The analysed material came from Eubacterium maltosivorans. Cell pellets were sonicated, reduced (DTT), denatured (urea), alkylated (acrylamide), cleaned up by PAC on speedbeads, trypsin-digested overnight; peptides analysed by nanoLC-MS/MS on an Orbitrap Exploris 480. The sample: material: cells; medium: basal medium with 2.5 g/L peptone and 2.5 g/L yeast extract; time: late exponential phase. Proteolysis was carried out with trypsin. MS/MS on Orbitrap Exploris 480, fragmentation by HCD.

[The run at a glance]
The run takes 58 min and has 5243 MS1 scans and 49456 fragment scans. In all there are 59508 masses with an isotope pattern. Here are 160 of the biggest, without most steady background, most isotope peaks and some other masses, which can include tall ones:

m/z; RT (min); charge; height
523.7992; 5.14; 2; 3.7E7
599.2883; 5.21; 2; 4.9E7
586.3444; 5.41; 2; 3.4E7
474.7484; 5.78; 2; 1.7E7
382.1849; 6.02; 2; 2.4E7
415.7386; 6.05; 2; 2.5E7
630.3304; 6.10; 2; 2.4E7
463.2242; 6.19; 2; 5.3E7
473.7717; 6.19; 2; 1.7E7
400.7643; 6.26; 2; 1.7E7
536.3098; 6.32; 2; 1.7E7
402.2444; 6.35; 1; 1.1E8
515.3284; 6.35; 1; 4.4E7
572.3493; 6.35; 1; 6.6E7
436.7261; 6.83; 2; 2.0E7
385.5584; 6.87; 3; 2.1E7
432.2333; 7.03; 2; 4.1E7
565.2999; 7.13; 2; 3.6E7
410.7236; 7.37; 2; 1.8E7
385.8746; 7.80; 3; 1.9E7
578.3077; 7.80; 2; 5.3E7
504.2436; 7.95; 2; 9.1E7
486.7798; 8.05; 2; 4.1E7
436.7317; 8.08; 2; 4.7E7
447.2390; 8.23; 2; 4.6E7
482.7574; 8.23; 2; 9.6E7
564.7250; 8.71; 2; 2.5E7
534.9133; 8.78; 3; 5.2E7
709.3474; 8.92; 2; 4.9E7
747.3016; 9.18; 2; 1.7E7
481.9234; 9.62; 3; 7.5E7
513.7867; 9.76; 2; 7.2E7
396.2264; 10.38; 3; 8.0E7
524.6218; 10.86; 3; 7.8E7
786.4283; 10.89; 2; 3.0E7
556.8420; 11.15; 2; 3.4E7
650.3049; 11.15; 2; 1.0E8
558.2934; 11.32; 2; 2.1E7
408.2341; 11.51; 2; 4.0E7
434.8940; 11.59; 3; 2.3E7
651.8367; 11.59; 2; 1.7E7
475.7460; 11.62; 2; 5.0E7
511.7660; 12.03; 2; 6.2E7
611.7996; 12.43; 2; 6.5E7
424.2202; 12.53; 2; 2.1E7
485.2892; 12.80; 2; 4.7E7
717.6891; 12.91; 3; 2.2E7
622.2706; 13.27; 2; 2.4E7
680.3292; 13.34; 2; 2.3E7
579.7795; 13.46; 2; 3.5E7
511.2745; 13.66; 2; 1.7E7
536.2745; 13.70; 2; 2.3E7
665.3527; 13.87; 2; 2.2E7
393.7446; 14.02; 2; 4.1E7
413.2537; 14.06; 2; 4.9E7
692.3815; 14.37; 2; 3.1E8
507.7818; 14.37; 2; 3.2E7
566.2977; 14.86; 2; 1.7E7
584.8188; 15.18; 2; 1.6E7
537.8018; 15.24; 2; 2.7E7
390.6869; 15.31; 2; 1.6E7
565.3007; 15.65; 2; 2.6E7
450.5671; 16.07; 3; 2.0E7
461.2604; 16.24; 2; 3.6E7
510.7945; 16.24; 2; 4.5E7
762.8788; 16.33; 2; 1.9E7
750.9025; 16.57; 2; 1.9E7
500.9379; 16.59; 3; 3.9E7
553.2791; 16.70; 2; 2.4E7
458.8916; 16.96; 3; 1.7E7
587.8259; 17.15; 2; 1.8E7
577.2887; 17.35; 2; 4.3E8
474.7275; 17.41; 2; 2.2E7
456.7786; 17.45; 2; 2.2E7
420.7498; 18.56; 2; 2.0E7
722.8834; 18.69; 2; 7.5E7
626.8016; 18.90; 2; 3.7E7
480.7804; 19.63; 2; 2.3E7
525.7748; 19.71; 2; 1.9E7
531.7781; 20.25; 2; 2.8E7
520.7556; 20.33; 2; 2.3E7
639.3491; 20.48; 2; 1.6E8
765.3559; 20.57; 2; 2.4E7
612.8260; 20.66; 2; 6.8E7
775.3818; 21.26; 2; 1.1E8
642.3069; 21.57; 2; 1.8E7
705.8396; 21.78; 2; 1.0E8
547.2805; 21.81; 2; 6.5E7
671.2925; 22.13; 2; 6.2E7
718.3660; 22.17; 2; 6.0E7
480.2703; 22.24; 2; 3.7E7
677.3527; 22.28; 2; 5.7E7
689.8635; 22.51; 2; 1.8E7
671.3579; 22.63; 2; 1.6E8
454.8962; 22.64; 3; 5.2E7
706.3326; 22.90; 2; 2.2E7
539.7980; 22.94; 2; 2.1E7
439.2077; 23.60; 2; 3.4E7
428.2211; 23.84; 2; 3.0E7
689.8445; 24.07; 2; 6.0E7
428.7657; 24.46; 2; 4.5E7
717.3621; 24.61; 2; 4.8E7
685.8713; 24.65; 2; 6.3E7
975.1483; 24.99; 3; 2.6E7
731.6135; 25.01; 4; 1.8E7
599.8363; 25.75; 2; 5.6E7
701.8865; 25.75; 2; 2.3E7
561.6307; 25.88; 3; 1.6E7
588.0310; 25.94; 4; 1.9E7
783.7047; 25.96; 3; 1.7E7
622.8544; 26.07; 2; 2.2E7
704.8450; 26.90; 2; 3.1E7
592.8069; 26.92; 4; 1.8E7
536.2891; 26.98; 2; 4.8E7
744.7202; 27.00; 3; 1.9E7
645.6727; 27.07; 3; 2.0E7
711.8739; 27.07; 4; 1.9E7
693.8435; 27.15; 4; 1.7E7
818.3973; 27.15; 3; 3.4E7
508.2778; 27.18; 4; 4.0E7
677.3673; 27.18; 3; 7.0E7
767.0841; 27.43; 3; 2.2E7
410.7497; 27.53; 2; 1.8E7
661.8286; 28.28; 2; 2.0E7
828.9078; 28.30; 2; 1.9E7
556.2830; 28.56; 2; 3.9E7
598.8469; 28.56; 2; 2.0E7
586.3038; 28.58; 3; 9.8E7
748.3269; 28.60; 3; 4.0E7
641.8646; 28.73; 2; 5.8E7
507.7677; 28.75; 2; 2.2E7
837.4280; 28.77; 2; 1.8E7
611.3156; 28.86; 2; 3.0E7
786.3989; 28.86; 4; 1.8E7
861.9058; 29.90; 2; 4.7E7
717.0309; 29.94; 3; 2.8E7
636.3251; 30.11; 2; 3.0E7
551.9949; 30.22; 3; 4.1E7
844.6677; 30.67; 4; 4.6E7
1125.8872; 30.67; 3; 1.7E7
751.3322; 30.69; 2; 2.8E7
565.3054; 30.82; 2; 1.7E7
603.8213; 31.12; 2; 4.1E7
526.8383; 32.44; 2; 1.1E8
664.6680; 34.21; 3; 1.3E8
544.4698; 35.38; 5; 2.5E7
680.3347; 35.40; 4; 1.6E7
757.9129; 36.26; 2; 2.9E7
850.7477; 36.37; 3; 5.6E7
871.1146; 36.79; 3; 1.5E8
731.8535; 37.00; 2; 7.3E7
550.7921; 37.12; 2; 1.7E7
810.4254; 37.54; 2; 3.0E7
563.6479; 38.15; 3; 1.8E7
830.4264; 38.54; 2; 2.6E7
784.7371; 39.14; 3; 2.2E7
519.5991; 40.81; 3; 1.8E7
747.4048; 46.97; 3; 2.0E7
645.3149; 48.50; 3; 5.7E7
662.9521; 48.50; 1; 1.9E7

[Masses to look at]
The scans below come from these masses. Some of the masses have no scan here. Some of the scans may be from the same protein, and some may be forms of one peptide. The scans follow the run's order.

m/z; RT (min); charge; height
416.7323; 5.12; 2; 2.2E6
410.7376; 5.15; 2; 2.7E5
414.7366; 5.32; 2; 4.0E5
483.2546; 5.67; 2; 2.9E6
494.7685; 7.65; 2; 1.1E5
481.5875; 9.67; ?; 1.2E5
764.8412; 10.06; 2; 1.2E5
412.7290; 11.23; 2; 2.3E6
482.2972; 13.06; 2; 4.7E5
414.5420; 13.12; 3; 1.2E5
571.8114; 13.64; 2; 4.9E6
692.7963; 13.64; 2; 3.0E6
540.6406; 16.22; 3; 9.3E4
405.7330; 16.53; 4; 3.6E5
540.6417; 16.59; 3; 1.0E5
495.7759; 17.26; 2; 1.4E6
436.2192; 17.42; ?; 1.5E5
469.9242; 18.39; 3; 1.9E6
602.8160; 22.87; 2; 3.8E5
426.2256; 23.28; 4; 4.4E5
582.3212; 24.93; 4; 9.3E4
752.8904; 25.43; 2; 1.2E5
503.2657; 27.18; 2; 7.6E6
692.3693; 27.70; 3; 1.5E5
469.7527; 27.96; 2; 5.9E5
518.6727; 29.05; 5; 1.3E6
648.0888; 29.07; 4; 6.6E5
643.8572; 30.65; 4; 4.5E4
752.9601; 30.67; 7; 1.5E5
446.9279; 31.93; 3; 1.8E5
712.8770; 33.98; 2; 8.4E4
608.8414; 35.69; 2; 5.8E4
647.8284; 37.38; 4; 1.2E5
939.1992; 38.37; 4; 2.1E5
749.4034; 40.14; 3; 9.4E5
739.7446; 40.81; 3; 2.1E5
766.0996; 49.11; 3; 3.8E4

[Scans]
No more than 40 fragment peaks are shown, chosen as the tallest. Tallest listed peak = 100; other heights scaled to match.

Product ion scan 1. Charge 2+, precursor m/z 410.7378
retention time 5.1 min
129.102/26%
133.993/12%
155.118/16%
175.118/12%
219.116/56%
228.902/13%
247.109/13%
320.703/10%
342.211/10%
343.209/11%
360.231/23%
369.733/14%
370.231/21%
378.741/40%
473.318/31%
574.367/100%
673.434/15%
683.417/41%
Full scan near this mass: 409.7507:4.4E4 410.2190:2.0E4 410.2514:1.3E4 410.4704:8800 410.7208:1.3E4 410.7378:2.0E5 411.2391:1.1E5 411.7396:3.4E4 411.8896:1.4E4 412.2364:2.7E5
Best hit: M[+15.9949]VTLGKR (0.99)
Protein: Large ribosomal subunit protein bL17 (rplQ, A0A4P9C891)
Peak assignments: 175.118 (y1), 219.116 (a2), 247.109 (b2), 343.209 (y3-NH3), 360.231 (y3), 378.741 (p-CH4SO 2+), 473.318 (y4), 574.367 (y5), 673.434 (y6)

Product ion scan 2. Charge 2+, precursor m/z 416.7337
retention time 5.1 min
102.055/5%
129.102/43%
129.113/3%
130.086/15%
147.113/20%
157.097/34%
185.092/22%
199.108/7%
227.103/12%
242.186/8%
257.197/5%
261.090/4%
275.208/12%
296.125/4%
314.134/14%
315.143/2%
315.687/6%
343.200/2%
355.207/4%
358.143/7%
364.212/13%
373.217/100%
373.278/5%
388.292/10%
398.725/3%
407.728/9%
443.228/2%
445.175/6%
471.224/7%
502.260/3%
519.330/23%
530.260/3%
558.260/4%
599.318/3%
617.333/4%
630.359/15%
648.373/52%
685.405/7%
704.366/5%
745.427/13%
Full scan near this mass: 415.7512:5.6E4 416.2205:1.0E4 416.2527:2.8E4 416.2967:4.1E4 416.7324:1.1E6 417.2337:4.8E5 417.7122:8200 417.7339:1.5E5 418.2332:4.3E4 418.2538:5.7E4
Best hit: SPEMLKK (0.95)
Protein: YicC family protein (CPZ25_006725, A0A4P9C8D9)
Peak assignments: 102.055 (imm(E)), 129.102 (y1-H2O), 130.086 (y1-NH3), 147.113 (y1), 157.097 (a2), 185.092 (b2), 199.108 (internal-PE-CO), 227.103 (internal-PE), 242.186 (internal-LK), 257.197 (y2-H2O), 261.090 (internal-EM), 275.208 (y2), 296.125 (b3-H2O), 314.134 (b3), 315.687 (y5-H2O 2+), 358.143 (internal-PEM), 364.212 (y6-H2O 2+), 373.217 (y6 2+), 388.292 (y3), 407.728 (p-H2O 2+), 445.175 (b4), 471.224 (internal-PEML), 519.330 (y4), 530.260 (a5), 558.260 (b5), 599.318 (internal-PEMLK), 630.359 (y5-H2O), 648.373 (y5), 745.427 (y6)

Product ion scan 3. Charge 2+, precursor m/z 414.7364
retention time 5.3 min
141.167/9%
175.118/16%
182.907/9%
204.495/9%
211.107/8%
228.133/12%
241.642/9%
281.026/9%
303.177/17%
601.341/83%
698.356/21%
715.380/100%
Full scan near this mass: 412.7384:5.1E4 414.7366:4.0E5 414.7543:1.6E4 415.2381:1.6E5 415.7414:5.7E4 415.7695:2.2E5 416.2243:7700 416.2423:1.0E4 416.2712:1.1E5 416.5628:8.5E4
Best hit: INGQIQR (0.99)
Protein: Ribosome-binding factor A (rbfA, A0A2A5T9X4)
Peak assignments: 175.118 (y1), 211.107 (b2-NH3), 228.133 (b2), 303.177 (y2), 601.341 (y5), 698.356 (y6-NH3), 715.380 (y6)

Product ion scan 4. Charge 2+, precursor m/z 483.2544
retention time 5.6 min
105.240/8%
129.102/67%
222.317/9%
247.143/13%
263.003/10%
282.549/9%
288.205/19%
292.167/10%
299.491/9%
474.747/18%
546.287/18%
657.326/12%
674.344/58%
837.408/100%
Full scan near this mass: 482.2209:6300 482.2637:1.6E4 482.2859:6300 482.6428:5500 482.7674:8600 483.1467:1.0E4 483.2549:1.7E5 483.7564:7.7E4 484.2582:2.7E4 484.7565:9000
Best hit: KYQEELR (0.99)
Protein: YicC family protein (CPZ25_006725, A0A4P9C8D9)
Peak assignments: 288.205 (y2), 292.167 (b2), 546.287 (y4), 674.344 (y5), 837.408 (y6)

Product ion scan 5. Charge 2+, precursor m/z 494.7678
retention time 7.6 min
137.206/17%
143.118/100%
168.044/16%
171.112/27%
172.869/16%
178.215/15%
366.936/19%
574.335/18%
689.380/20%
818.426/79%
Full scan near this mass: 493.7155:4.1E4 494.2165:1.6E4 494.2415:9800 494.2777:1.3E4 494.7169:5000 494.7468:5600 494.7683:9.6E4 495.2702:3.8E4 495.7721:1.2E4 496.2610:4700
Best hit: GIEDDAIKK (0.70)
Protein: Serine kinase (CPZ25_012170, A0A4P9CB33), if the peptide is right
Peak assignments: 143.118 (a2), 171.112 (b2), 689.380 (y6), 818.426 (y7)

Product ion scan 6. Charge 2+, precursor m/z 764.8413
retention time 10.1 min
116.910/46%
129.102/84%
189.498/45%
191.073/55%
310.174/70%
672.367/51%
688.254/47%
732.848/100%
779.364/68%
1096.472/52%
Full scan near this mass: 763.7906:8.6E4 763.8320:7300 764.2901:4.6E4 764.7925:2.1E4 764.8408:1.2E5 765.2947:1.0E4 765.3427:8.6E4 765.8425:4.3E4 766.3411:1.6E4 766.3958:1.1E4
Best hit: KNMM[+15.9949]QTPENEYK (0.35); else KNM[+15.9949]MQTPENEYK (0.25)
Protein: Stage 0 sporulation protein A homolog (CPZ25_001670, A0A4P9C3X5), if the peptide is right
Peak assignments for the first candidate: 129.102 (y1-H2O), 310.174 (y2), 732.848 (p-CH4SO 2+), 779.364 (y6)

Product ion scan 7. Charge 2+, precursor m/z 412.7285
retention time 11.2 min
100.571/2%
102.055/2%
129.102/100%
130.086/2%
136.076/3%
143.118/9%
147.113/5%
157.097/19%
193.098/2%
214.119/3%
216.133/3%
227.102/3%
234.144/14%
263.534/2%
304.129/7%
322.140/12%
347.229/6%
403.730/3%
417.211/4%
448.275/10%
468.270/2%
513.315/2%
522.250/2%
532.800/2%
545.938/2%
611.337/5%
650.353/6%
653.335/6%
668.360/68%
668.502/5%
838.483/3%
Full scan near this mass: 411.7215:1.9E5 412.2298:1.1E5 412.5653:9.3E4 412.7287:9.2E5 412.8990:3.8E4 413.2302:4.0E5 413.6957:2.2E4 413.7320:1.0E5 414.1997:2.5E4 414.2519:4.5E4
Best hit: GVGYTLSK (0.99)
Protein: Stage 0 sporulation protein A homolog (CPZ25_001670, A0A4P9C3X5)
Peak assignments: 129.102 (a2), 130.086 (y1-NH3), 136.076 (imm(Y)), 147.113 (y1), 157.097 (b2), 214.119 (b3), 216.133 (y2-H2O), 234.144 (y2), 304.129 (internal-GYT-H2O), 322.140 (internal-GYT), 347.229 (y3), 448.275 (y4), 611.337 (y5), 650.353 (y6-H2O), 668.360 (y6)

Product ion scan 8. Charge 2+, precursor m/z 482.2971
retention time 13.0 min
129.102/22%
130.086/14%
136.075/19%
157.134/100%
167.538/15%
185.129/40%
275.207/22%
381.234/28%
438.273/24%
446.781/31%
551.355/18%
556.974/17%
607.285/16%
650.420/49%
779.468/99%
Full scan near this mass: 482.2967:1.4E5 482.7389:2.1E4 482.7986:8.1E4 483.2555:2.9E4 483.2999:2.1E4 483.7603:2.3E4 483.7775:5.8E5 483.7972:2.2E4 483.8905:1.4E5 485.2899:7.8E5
Best hit: ALEVLYKK (0.99)
Protein: Cytosol non-specific dipeptidase (CPZ25_007975, A0A4P9C6Y0)
Peak assignments: 129.102 (y1-H2O), 130.086 (y1-NH3), 136.075 (imm(Y)), 157.134 (a2), 185.129 (b2), 275.207 (y2), 381.234 (y6-H2O 2+), 438.273 (y3), 446.781 (y7 2+), 551.355 (y4), 650.420 (y5), 779.468 (y6)

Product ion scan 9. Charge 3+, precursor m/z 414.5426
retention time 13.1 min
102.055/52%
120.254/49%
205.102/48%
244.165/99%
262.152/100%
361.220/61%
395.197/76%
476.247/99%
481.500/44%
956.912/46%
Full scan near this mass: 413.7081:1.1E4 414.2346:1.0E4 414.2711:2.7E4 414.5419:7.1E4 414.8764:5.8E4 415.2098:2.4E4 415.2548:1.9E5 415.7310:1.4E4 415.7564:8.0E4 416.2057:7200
Best hit: SLHGIEEDVSR (0.90)
Protein: Ppx/GppA family phosphatase (CPZ25_014485, A0A4P9CAJ0)
Peak assignments: 102.055 (imm(E)), 262.152 (y2), 361.220 (y3), 395.197 (b4), 476.247 (y4)

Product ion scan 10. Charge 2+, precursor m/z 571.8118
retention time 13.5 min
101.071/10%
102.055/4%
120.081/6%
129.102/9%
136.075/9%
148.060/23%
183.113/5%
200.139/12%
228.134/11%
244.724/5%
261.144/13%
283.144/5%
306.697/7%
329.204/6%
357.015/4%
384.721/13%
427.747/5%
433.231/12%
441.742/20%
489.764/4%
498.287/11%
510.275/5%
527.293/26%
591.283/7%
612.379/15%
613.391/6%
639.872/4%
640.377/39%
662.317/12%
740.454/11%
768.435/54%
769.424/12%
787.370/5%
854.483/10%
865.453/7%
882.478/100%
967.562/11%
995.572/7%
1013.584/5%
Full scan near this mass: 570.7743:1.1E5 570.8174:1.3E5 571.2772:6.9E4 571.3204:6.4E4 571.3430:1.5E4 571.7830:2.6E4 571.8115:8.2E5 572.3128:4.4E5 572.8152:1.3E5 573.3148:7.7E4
Best hit: IREQIQNIE (0.99)
Protein: YicC family protein (CPZ25_006725, A0A4P9C8D9)
Peak assignments: 101.071 (imm(Q)), 102.055 (imm(E)), 148.060 (y1), 200.139 (internal-NI-CO), 228.134 (internal-NI), 261.144 (y2), 384.721 (b6 2+), 433.231 (b7-NH3 2+), 441.742 (b7 2+), 498.287 (b8 2+), 527.293 (b4), 612.379 (a5), 640.377 (b5), 768.435 (b6), 854.483 (a7), 865.453 (b7-NH3), 882.478 (b7)

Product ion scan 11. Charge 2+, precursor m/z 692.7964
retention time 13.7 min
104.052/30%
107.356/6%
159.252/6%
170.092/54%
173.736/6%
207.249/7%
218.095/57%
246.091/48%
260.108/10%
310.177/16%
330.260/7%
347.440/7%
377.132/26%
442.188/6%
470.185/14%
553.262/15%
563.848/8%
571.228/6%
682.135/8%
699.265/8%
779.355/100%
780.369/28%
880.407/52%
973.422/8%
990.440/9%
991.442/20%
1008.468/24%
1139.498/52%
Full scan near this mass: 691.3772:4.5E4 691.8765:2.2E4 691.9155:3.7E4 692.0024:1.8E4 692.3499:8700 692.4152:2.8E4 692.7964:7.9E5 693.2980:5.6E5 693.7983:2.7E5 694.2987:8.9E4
Best hit: NMMQTPENEYK (0.99)
Protein: Stage 0 sporulation protein A homolog (CPZ25_001670, A0A4P9C3X5)
Peak assignments: 104.052 (imm(M)), 218.095 (a2), 246.091 (b2), 260.108 (internal-MQ), 310.177 (y2), 377.132 (b3), 470.185 (internal-PENE), 553.262 (y4), 779.355 (y6), 880.407 (y7), 991.442 (y8-NH3), 1008.468 (y8), 1139.498 (y9)

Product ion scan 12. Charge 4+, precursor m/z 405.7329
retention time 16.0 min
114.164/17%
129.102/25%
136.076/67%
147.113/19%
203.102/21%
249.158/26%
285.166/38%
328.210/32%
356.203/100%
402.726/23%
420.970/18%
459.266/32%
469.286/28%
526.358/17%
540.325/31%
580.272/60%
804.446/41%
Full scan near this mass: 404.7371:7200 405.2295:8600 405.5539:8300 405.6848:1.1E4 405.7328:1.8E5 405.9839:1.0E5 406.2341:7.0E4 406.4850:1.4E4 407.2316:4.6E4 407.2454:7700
Best hit: RQALAYITKDDVVK (0.99)
Protein: Large ribosomal subunit protein bL17 (rplQ, A0A4P9C891)
Peak assignments: 129.102 (y1-H2O), 136.076 (imm(Y)), 147.113 (y1), 285.166 (b2), 328.210 (a3), 356.203 (b3), 402.726 (y7 2+), 459.266 (b8 2+), 469.286 (b4), 540.325 (b5), 804.446 (y7)

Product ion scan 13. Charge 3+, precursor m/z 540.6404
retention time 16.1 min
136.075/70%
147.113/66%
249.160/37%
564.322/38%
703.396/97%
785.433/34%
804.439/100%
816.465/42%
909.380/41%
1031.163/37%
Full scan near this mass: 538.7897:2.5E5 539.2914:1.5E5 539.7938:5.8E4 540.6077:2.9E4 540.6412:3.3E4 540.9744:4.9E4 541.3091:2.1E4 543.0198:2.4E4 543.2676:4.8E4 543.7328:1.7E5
Best hit: RQALAYITKDDVVK (0.60)
Protein: Large ribosomal subunit protein bL17 (rplQ, A0A4P9C891), if the peptide is right
Peak assignments: 136.075 (imm(Y)), 147.113 (y1), 703.396 (b6), 804.439 (y7), 816.465 (b7)

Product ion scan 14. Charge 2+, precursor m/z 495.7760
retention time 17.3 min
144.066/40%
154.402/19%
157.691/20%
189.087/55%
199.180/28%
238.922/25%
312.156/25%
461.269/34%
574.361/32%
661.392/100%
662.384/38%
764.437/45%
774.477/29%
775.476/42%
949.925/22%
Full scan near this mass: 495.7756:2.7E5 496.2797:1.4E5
Best hit: DTLSITNVK (0.99)
Protein: Ribosome-binding factor A (rbfA, A0A2A5T9X4)
Peak assignments: 189.087 (a2), 312.156 (b3-H2O), 461.269 (y4), 574.361 (y5), 661.392 (y6), 774.477 (y7)

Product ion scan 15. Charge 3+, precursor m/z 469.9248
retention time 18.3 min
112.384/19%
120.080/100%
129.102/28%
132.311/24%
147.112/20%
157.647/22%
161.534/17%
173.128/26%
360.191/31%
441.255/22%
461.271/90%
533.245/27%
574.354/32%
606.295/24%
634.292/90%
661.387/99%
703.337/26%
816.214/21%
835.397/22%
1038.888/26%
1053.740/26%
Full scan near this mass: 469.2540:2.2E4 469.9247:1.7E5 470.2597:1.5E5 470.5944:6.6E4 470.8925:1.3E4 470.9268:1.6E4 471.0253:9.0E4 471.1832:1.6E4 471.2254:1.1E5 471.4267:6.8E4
Against scan 14, this peptide measures about 417.22 Da heavier. The peaks in common include scan 14's y4, y5 and y6.
Best hit: FNRDTLSITNVK (0.99)
Protein: Ribosome-binding factor A (rbfA, A0A2A5T9X4)
Peak assignments: 120.080 (imm(F)), 129.102 (y1-H2O), 147.112 (y1), 461.271 (y4), 533.245 (b4), 574.354 (y5), 606.295 (a5), 634.292 (b5), 661.387 (y6)

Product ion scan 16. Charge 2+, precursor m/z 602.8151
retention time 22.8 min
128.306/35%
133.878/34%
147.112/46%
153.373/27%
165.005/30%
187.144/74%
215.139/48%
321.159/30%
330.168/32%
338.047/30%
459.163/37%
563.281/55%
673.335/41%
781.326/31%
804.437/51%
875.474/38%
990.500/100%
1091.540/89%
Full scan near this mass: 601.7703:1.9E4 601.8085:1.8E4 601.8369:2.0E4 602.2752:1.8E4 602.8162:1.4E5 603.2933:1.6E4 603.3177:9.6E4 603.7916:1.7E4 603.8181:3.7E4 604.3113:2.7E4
Best hit: ITDALQELC[+71.0371]K (0.90)
Protein: Stage 0 sporulation protein A homolog (CPZ25_001670, A0A4P9C3X5)
Peak assignments: 147.112 (y1), 187.144 (a2), 215.139 (b2), 321.159 (y2), 330.168 (b3), 563.281 (y4), 673.335 (y5-H2O), 804.437 (y6), 875.474 (y7), 990.500 (y8), 1091.540 (y9)

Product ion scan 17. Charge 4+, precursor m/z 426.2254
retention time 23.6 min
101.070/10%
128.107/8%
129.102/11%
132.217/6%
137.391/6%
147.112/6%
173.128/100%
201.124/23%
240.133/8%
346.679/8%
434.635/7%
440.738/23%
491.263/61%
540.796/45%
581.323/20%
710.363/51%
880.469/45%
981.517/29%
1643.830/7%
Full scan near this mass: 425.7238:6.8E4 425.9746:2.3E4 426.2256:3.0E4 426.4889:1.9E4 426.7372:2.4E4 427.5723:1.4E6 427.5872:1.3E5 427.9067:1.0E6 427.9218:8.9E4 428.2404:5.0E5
Best hit: no confident match

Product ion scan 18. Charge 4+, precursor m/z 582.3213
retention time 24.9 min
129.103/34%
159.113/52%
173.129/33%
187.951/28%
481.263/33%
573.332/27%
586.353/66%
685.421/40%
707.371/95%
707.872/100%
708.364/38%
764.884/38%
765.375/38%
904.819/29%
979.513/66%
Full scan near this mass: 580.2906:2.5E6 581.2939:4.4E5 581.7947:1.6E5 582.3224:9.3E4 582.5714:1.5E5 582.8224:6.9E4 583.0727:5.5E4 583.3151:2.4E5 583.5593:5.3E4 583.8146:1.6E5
Best hit: KATATIVIDPNDEQVVTDRLK (0.60)
Protein: Cytosol non-specific dipeptidase (CPZ25_007975, A0A4P9C6Y0), if the peptide is right
Peak assignments: 129.103 (y1-H2O), 586.353 (b6), 685.421 (b7), 707.371 (y12 2+), 707.872 (y12 2+ isotope), 764.884 (y13 2+)

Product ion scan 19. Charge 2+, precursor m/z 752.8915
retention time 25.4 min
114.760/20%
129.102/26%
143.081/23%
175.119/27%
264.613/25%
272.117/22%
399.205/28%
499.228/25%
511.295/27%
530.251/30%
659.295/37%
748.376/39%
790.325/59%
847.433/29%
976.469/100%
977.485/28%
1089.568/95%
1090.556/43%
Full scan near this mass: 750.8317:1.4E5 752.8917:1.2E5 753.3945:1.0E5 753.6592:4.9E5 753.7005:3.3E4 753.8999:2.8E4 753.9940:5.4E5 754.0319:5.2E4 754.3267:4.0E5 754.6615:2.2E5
Best hit: ASGSIIEVNTGGMIR (0.90)
Protein: Histidinol-phosphatase (CPZ25_001735, A0A4P9C671)
Peak assignments: 175.119 (y1), 748.376 (y7), 847.433 (y8), 1089.568 (y10)

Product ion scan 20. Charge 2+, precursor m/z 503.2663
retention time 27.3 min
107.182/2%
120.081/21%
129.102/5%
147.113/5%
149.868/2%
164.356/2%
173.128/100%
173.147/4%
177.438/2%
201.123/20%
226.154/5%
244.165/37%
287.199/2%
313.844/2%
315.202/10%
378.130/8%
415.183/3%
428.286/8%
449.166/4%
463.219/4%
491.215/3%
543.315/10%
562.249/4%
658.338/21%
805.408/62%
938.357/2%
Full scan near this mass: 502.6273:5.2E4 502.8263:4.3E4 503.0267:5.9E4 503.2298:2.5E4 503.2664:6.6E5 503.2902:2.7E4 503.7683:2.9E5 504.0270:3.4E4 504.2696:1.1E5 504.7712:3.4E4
Best hit: SLFDDIAPK (0.99)
Protein: Large ribosomal subunit protein bL17 (rplQ, A0A4P9C891)
Peak assignments: 120.081 (imm(F)), 129.102 (y1-H2O), 147.113 (y1), 173.128 (a2), 201.123 (b2), 226.154 (y2-H2O), 244.165 (y2), 315.202 (y3), 378.130 (internal-FDD), 415.183 (internal-DDIA), 428.286 (y4), 463.219 (b4), 491.215 (internal-LFDD), 543.315 (y5), 658.338 (y6), 805.408 (y7)

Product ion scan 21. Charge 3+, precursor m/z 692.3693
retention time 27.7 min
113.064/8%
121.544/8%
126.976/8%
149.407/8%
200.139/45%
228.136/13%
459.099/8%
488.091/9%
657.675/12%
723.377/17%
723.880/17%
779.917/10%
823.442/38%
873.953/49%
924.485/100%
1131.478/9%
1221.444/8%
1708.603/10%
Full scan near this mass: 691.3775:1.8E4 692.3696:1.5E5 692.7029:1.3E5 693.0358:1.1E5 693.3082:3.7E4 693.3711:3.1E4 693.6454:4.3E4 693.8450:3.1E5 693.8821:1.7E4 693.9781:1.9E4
Best hit: NLTTSLFEHGRIETTVTR (0.90)
Protein: Large ribosomal subunit protein bL17 (rplQ, A0A4P9C891)
Peak assignments: 200.139 (a2), 228.136 (b2), 723.377 (y12 2+), 723.880 (y12 2+ isotope), 779.917 (y13 2+), 823.442 (y14 2+), 873.953 (y15 2+), 924.485 (y16 2+)

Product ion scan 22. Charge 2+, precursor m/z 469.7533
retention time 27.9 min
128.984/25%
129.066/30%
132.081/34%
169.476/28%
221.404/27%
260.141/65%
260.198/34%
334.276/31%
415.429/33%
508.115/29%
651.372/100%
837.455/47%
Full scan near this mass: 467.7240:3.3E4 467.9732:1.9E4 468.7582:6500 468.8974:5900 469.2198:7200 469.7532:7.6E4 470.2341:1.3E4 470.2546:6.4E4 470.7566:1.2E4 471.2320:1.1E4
Best hit: TWDYLLK (0.98)
Protein: Cytosol non-specific dipeptidase (CPZ25_007975, A0A4P9C6Y0)
Peak assignments: 260.141 (a2), 260.198 (y2), 651.372 (y5), 837.455 (y6)

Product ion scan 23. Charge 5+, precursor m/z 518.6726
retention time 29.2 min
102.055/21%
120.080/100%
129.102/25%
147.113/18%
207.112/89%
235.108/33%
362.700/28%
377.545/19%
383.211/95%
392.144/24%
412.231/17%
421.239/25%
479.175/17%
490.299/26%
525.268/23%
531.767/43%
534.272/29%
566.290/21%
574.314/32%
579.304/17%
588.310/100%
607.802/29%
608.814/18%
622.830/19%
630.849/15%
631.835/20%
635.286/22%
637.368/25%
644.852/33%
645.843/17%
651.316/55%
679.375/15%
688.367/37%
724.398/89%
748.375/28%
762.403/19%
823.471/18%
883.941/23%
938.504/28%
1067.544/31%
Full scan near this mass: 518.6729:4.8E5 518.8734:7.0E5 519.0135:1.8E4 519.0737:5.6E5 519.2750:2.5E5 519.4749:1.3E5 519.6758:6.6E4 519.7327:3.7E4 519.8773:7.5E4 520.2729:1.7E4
Best hit: RPDHEIKGEIISFEDVSFNTKK (0.99)
Protein: Stage 0 sporulation protein A homolog (CPZ25_001670, A0A4P9C3X5)
Peak assignments: 102.055 (imm(E)), 120.080 (imm(F)), 129.102 (y1-H2O), 147.113 (y1), 207.112 (internal-SF-CO), 235.108 (internal-SF), 362.700 (y6 2+), 392.144 (internal-FED), 412.231 (y7 2+), 479.175 (internal-SFED), 490.299 (y4), 525.268 (y9-H2O 2+), 531.767 (b9 2+), 534.272 (y9 2+), 579.304 (b10-H2O 2+), 588.310 (b10 2+), 607.802 (y10 2+), 635.286 (b5), 637.368 (y5), 644.852 (b11 2+), 651.316 (y11 2+), 679.375 (b12-H2O 2+), 688.367 (b12 2+), 724.398 (y6), 748.375 (b6), 823.471 (y7), 883.941 (b15 2+), 938.504 (y8), 1067.544 (y9)

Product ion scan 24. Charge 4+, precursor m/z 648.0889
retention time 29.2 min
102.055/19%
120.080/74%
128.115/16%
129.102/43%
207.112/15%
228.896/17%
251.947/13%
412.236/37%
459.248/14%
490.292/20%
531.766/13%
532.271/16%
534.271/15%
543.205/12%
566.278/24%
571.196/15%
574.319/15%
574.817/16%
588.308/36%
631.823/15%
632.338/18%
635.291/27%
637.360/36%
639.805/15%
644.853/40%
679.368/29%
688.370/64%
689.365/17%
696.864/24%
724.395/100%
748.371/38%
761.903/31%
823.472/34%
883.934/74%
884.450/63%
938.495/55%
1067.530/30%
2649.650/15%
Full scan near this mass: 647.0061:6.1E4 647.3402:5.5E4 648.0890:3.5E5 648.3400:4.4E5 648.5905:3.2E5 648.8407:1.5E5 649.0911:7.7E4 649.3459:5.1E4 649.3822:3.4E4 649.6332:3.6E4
Same neutral mass as scan 23, in a different charge state and at about the same time. The peaks in common include scan 23's y4, y5, y6, y7, y7 2+, y8, y9 and y9 2+.
Best hit: RPDHEIKGEIISFEDVSFNTKK (0.99)
Protein: Stage 0 sporulation protein A homolog (CPZ25_001670, A0A4P9C3X5)
Peak assignments: 102.055 (imm(E)), 120.080 (imm(F)), 129.102 (y1-H2O), 412.236 (y7 2+), 459.248 (b12 3+), 490.292 (y4), 531.766 (b9 2+), 532.271 (b9 2+ isotope), 534.271 (y9 2+), 588.308 (b10 2+), 635.291 (b5), 637.360 (y5), 644.853 (b11 2+), 679.368 (b12-H2O 2+), 688.370 (b12 2+), 724.395 (y6), 748.371 (b6), 761.903 (b13 2+), 823.472 (y7), 883.934 (b15 2+), 938.495 (y8), 1067.530 (y9)

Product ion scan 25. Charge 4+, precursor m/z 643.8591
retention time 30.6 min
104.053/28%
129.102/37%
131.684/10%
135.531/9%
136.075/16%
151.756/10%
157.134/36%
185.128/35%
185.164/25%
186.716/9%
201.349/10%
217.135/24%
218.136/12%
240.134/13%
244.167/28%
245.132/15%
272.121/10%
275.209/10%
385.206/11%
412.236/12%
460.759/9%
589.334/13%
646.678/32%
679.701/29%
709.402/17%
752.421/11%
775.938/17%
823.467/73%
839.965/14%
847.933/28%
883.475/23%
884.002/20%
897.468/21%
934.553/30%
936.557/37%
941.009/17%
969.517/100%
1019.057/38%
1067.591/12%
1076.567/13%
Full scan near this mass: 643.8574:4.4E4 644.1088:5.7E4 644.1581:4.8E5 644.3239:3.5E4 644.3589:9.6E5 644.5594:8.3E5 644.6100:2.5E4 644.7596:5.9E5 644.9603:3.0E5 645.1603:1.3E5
Best hit: not identified

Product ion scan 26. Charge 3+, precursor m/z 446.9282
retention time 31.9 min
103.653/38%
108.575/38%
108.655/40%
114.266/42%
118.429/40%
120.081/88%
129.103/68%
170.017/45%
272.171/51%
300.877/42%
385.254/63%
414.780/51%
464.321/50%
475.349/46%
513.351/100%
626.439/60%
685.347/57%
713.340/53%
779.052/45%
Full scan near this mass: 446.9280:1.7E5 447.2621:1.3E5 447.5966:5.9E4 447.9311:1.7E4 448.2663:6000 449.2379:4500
Best hit: FRDFFLKLPR (0.90)
Protein: YicC family protein (CPZ25_006725, A0A4P9C8D9)
Peak assignments: 120.081 (imm(F)), 272.171 (y2), 385.254 (y3), 513.351 (y4), 626.439 (y5), 685.347 (a5), 713.340 (b5)

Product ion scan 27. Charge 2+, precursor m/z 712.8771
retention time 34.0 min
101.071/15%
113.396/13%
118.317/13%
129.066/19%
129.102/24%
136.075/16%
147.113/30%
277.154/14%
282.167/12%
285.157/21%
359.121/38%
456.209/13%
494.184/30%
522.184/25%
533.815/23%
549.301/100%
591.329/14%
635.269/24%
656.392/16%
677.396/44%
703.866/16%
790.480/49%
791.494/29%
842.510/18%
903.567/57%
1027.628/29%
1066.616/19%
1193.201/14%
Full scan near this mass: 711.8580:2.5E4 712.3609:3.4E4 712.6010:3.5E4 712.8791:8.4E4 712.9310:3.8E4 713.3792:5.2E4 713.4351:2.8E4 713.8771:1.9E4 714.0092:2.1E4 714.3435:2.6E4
Best hit: GADDYLIKPFSAK (0.99)
Protein: Stage 0 sporulation protein A homolog (CPZ25_001670, A0A4P9C3X5)
Peak assignments: 101.071 (a2), 129.066 (b2), 129.102 (y1-H2O), 136.075 (imm(Y)), 147.113 (y1), 277.154 (internal-YL), 359.121 (b4), 494.184 (a5), 522.184 (b5), 533.815 (y9 2+), 549.301 (y5), 591.329 (y10 2+), 635.269 (b6), 677.396 (y6), 703.866 (p-H2O 2+), 790.480 (y7), 903.567 (y8), 1066.616 (y9)

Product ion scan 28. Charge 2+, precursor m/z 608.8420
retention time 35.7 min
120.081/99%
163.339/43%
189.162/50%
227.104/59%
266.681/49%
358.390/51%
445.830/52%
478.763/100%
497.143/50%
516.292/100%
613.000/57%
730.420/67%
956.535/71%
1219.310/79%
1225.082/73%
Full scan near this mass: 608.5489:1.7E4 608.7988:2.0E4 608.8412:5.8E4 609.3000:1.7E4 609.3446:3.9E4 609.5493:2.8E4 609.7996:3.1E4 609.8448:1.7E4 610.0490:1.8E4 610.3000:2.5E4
Best hit: LFPETLPMLR (0.80)
Protein: Serine kinase (CPZ25_012170, A0A4P9CB33), if the peptide is right
Peak assignments: 120.081 (imm(F)), 227.104 (internal-PE), 478.763 (y8 2+), 516.292 (y4), 730.420 (y6), 956.535 (y8)

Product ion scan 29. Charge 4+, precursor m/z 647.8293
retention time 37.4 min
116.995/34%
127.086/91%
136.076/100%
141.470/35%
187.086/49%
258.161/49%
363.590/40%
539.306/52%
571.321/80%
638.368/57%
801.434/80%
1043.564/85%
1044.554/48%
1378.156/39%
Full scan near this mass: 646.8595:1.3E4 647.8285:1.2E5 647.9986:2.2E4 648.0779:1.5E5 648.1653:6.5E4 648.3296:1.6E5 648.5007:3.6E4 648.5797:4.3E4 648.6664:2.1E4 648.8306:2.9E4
Best hit: VWGFDKEVNENNIEIYVHNLR (0.60)
Protein: Stage 0 sporulation protein A homolog (CPZ25_001670, A0A4P9C3X5), if the peptide is right
Peak assignments: 136.076 (imm(Y)), 258.161 (a2), 539.306 (y4), 638.368 (y5), 801.434 (y6), 1043.564 (y8)

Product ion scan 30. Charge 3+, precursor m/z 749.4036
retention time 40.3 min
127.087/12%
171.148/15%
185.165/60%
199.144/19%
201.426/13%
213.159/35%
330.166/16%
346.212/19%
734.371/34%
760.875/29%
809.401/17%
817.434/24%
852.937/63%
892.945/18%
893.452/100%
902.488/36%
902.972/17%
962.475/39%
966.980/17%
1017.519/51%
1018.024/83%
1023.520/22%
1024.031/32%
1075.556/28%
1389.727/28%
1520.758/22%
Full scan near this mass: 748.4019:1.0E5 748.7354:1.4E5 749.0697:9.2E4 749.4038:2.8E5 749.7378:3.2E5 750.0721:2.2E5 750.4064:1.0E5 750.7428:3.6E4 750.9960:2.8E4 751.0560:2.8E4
Best hit: VLTEVAIMADKLDISEELTR (0.90)
Protein: YicC family protein (CPZ25_006725, A0A4P9C8D9)
Peak assignments: 185.165 (a2), 213.159 (b2), 330.166 (internal-TEV), 734.371 (y6), 760.875 (y13 2+), 817.434 (y14 2+), 852.937 (y15 2+), 902.488 (y16 2+), 962.475 (y8), 1017.519 (y18 2+), 1018.024 (y18 2+ isotope), 1075.556 (y9), 1389.727 (y12), 1520.758 (y13)

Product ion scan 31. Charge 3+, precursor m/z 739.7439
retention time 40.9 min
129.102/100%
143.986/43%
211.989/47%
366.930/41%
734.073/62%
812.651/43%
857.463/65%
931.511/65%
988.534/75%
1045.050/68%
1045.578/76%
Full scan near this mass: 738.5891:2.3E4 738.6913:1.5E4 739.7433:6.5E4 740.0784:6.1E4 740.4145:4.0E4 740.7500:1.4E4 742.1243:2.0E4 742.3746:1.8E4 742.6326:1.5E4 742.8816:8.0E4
Best hit: KLDFLVQELNREINTIGSK (0.60)
Protein: YicC family protein (CPZ25_006725, A0A4P9C8D9), if the peptide is right
Peak assignments: 129.102 (y1-H2O), 734.073 (p-NH3 3+), 857.463 (y15 2+), 988.534 (y17 2+), 1045.050 (y18 2+)

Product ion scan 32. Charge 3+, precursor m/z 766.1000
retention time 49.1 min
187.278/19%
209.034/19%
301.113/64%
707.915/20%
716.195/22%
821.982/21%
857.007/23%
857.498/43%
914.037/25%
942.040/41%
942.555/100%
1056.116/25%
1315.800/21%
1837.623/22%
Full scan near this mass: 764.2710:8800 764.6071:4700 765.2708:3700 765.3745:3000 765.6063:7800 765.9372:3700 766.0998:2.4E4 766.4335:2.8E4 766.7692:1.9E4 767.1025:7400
Best hit: ANDIGIANLVVDVKSEIEKIR (0.90)
Protein: YicC family protein (CPZ25_006725, A0A4P9C8D9)
Peak assignments: 301.113 (b3), 707.915 (y12 2+), 857.007 (y15 2+), 942.040 (y17 2+), 1056.116 (y19 2+)

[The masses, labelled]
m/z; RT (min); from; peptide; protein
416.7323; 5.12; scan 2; SPEMLKK; YicC family protein (A0A4P9C8D9)
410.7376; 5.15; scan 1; M[+15.9949]VTLGKR; rplQ
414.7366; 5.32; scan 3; INGQIQR; rbfA
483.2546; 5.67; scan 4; KYQEELR; YicC family protein (A0A4P9C8D9)
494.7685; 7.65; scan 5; GIEDDAIKK (uncertain); Serine kinase (A0A4P9CB33), if the peptide is right
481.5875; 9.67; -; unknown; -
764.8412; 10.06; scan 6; KNMM[+15.9949]QTPENEYK (only a guess); Stage 0 sporulation protein A homolog (A0A4P9C3X5), if the peptide is right
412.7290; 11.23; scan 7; GVGYTLSK; Stage 0 sporulation protein A homolog (A0A4P9C3X5)
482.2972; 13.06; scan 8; ALEVLYKK; Cytosol non-specific dipeptidase (A0A4P9C6Y0)
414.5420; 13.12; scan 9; SLHGIEEDVSR; Ppx/GppA family phosphatase (A0A4P9CAJ0)
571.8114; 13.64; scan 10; IREQIQNIE; YicC family protein (A0A4P9C8D9)
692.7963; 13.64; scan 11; NMMQTPENEYK; Stage 0 sporulation protein A homolog (A0A4P9C3X5)
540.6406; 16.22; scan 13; RQALAYITKDDVVK (uncertain); rplQ, if the peptide is right
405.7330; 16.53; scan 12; RQALAYITKDDVVK; rplQ
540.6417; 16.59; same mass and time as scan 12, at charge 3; RQALAYITKDDVVK; rplQ
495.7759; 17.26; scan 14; DTLSITNVK; rbfA
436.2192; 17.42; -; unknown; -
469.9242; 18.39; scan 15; FNRDTLSITNVK; rbfA
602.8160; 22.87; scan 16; ITDALQELC[+71.0371]K; Stage 0 sporulation protein A homolog (A0A4P9C3X5)
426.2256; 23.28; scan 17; unknown; -
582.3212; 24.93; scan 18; KATATIVIDPNDEQVVTDRLK (uncertain); Cytosol non-specific dipeptidase (A0A4P9C6Y0), if the peptide is right
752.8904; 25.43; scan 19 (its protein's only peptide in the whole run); ASGSIIEVNTGGMIR; Histidinol-phosphatase (A0A4P9C671) (rests on one peptide)
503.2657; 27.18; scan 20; SLFDDIAPK; rplQ
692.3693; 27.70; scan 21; NLTTSLFEHGRIETTVTR; rplQ
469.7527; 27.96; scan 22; TWDYLLK; Cytosol non-specific dipeptidase (A0A4P9C6Y0)
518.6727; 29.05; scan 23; RPDHEIKGEIISFEDVSFNTKK; Stage 0 sporulation protein A homolog (A0A4P9C3X5)
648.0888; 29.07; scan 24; RPDHEIKGEIISFEDVSFNTKK; Stage 0 sporulation protein A homolog (A0A4P9C3X5)
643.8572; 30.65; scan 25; unknown; -
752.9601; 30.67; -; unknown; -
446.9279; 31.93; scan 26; FRDFFLKLPR; YicC family protein (A0A4P9C8D9)
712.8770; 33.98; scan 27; GADDYLIKPFSAK; Stage 0 sporulation protein A homolog (A0A4P9C3X5)
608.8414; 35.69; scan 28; LFPETLPMLR (uncertain); Serine kinase (A0A4P9CB33), if the peptide is right
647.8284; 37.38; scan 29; VWGFDKEVNENNIEIYVHNLR (uncertain); Stage 0 sporulation protein A homolog (A0A4P9C3X5), if the peptide is right
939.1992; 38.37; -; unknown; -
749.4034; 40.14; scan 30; VLTEVAIMADKLDISEELTR; YicC family protein (A0A4P9C8D9)
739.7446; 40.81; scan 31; KLDFLVQELNREINTIGSK (uncertain); YicC family protein (A0A4P9C8D9), if the peptide is right
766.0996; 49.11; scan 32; ANDIGIANLVVDVKSEIEKIR; YicC family protein (A0A4P9C8D9)

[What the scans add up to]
- Scans 1, 12, 20 and 21: 4 peptides of Large ribosomal subunit protein bL17 (rplQ, A0A4P9C891). These scans cover residues 20-37, 48-54 and 61-83 of its 113 residues. Scan 13 may belong here too.
- Scans 2, 4, 10, 26, 30 and 32: 6 peptides of YicC family protein (CPZ25_006725, A0A4P9C8D9). These scans cover residues 30-39, 177-189, 206-225 and 266-293 of its 293 residues. Scan 31 may belong here too.
- Scans 3, 14 and 15: 3 peptides of Ribosome-binding factor A (rbfA, A0A2A5T9X4). These scans cover residues 9-15 and 30-41 of its 130 residues.
- Scans 7, 11, 16, 23, 24 and 27: 5 peptides of Stage 0 sporulation protein A homolog (CPZ25_001670, A0A4P9C3X5). These scans cover residues 12-21, 94-106, 118-150 and 214-221 of its 222 residues. Scans 6 and 29 may belong here too.
- Scans 8 and 22: 2 peptides of Cytosol non-specific dipeptidase (CPZ25_007975, A0A4P9C6Y0). These scans cover residues 282-289 and 472-478 of its 484 residues. Scan 18 may belong here too.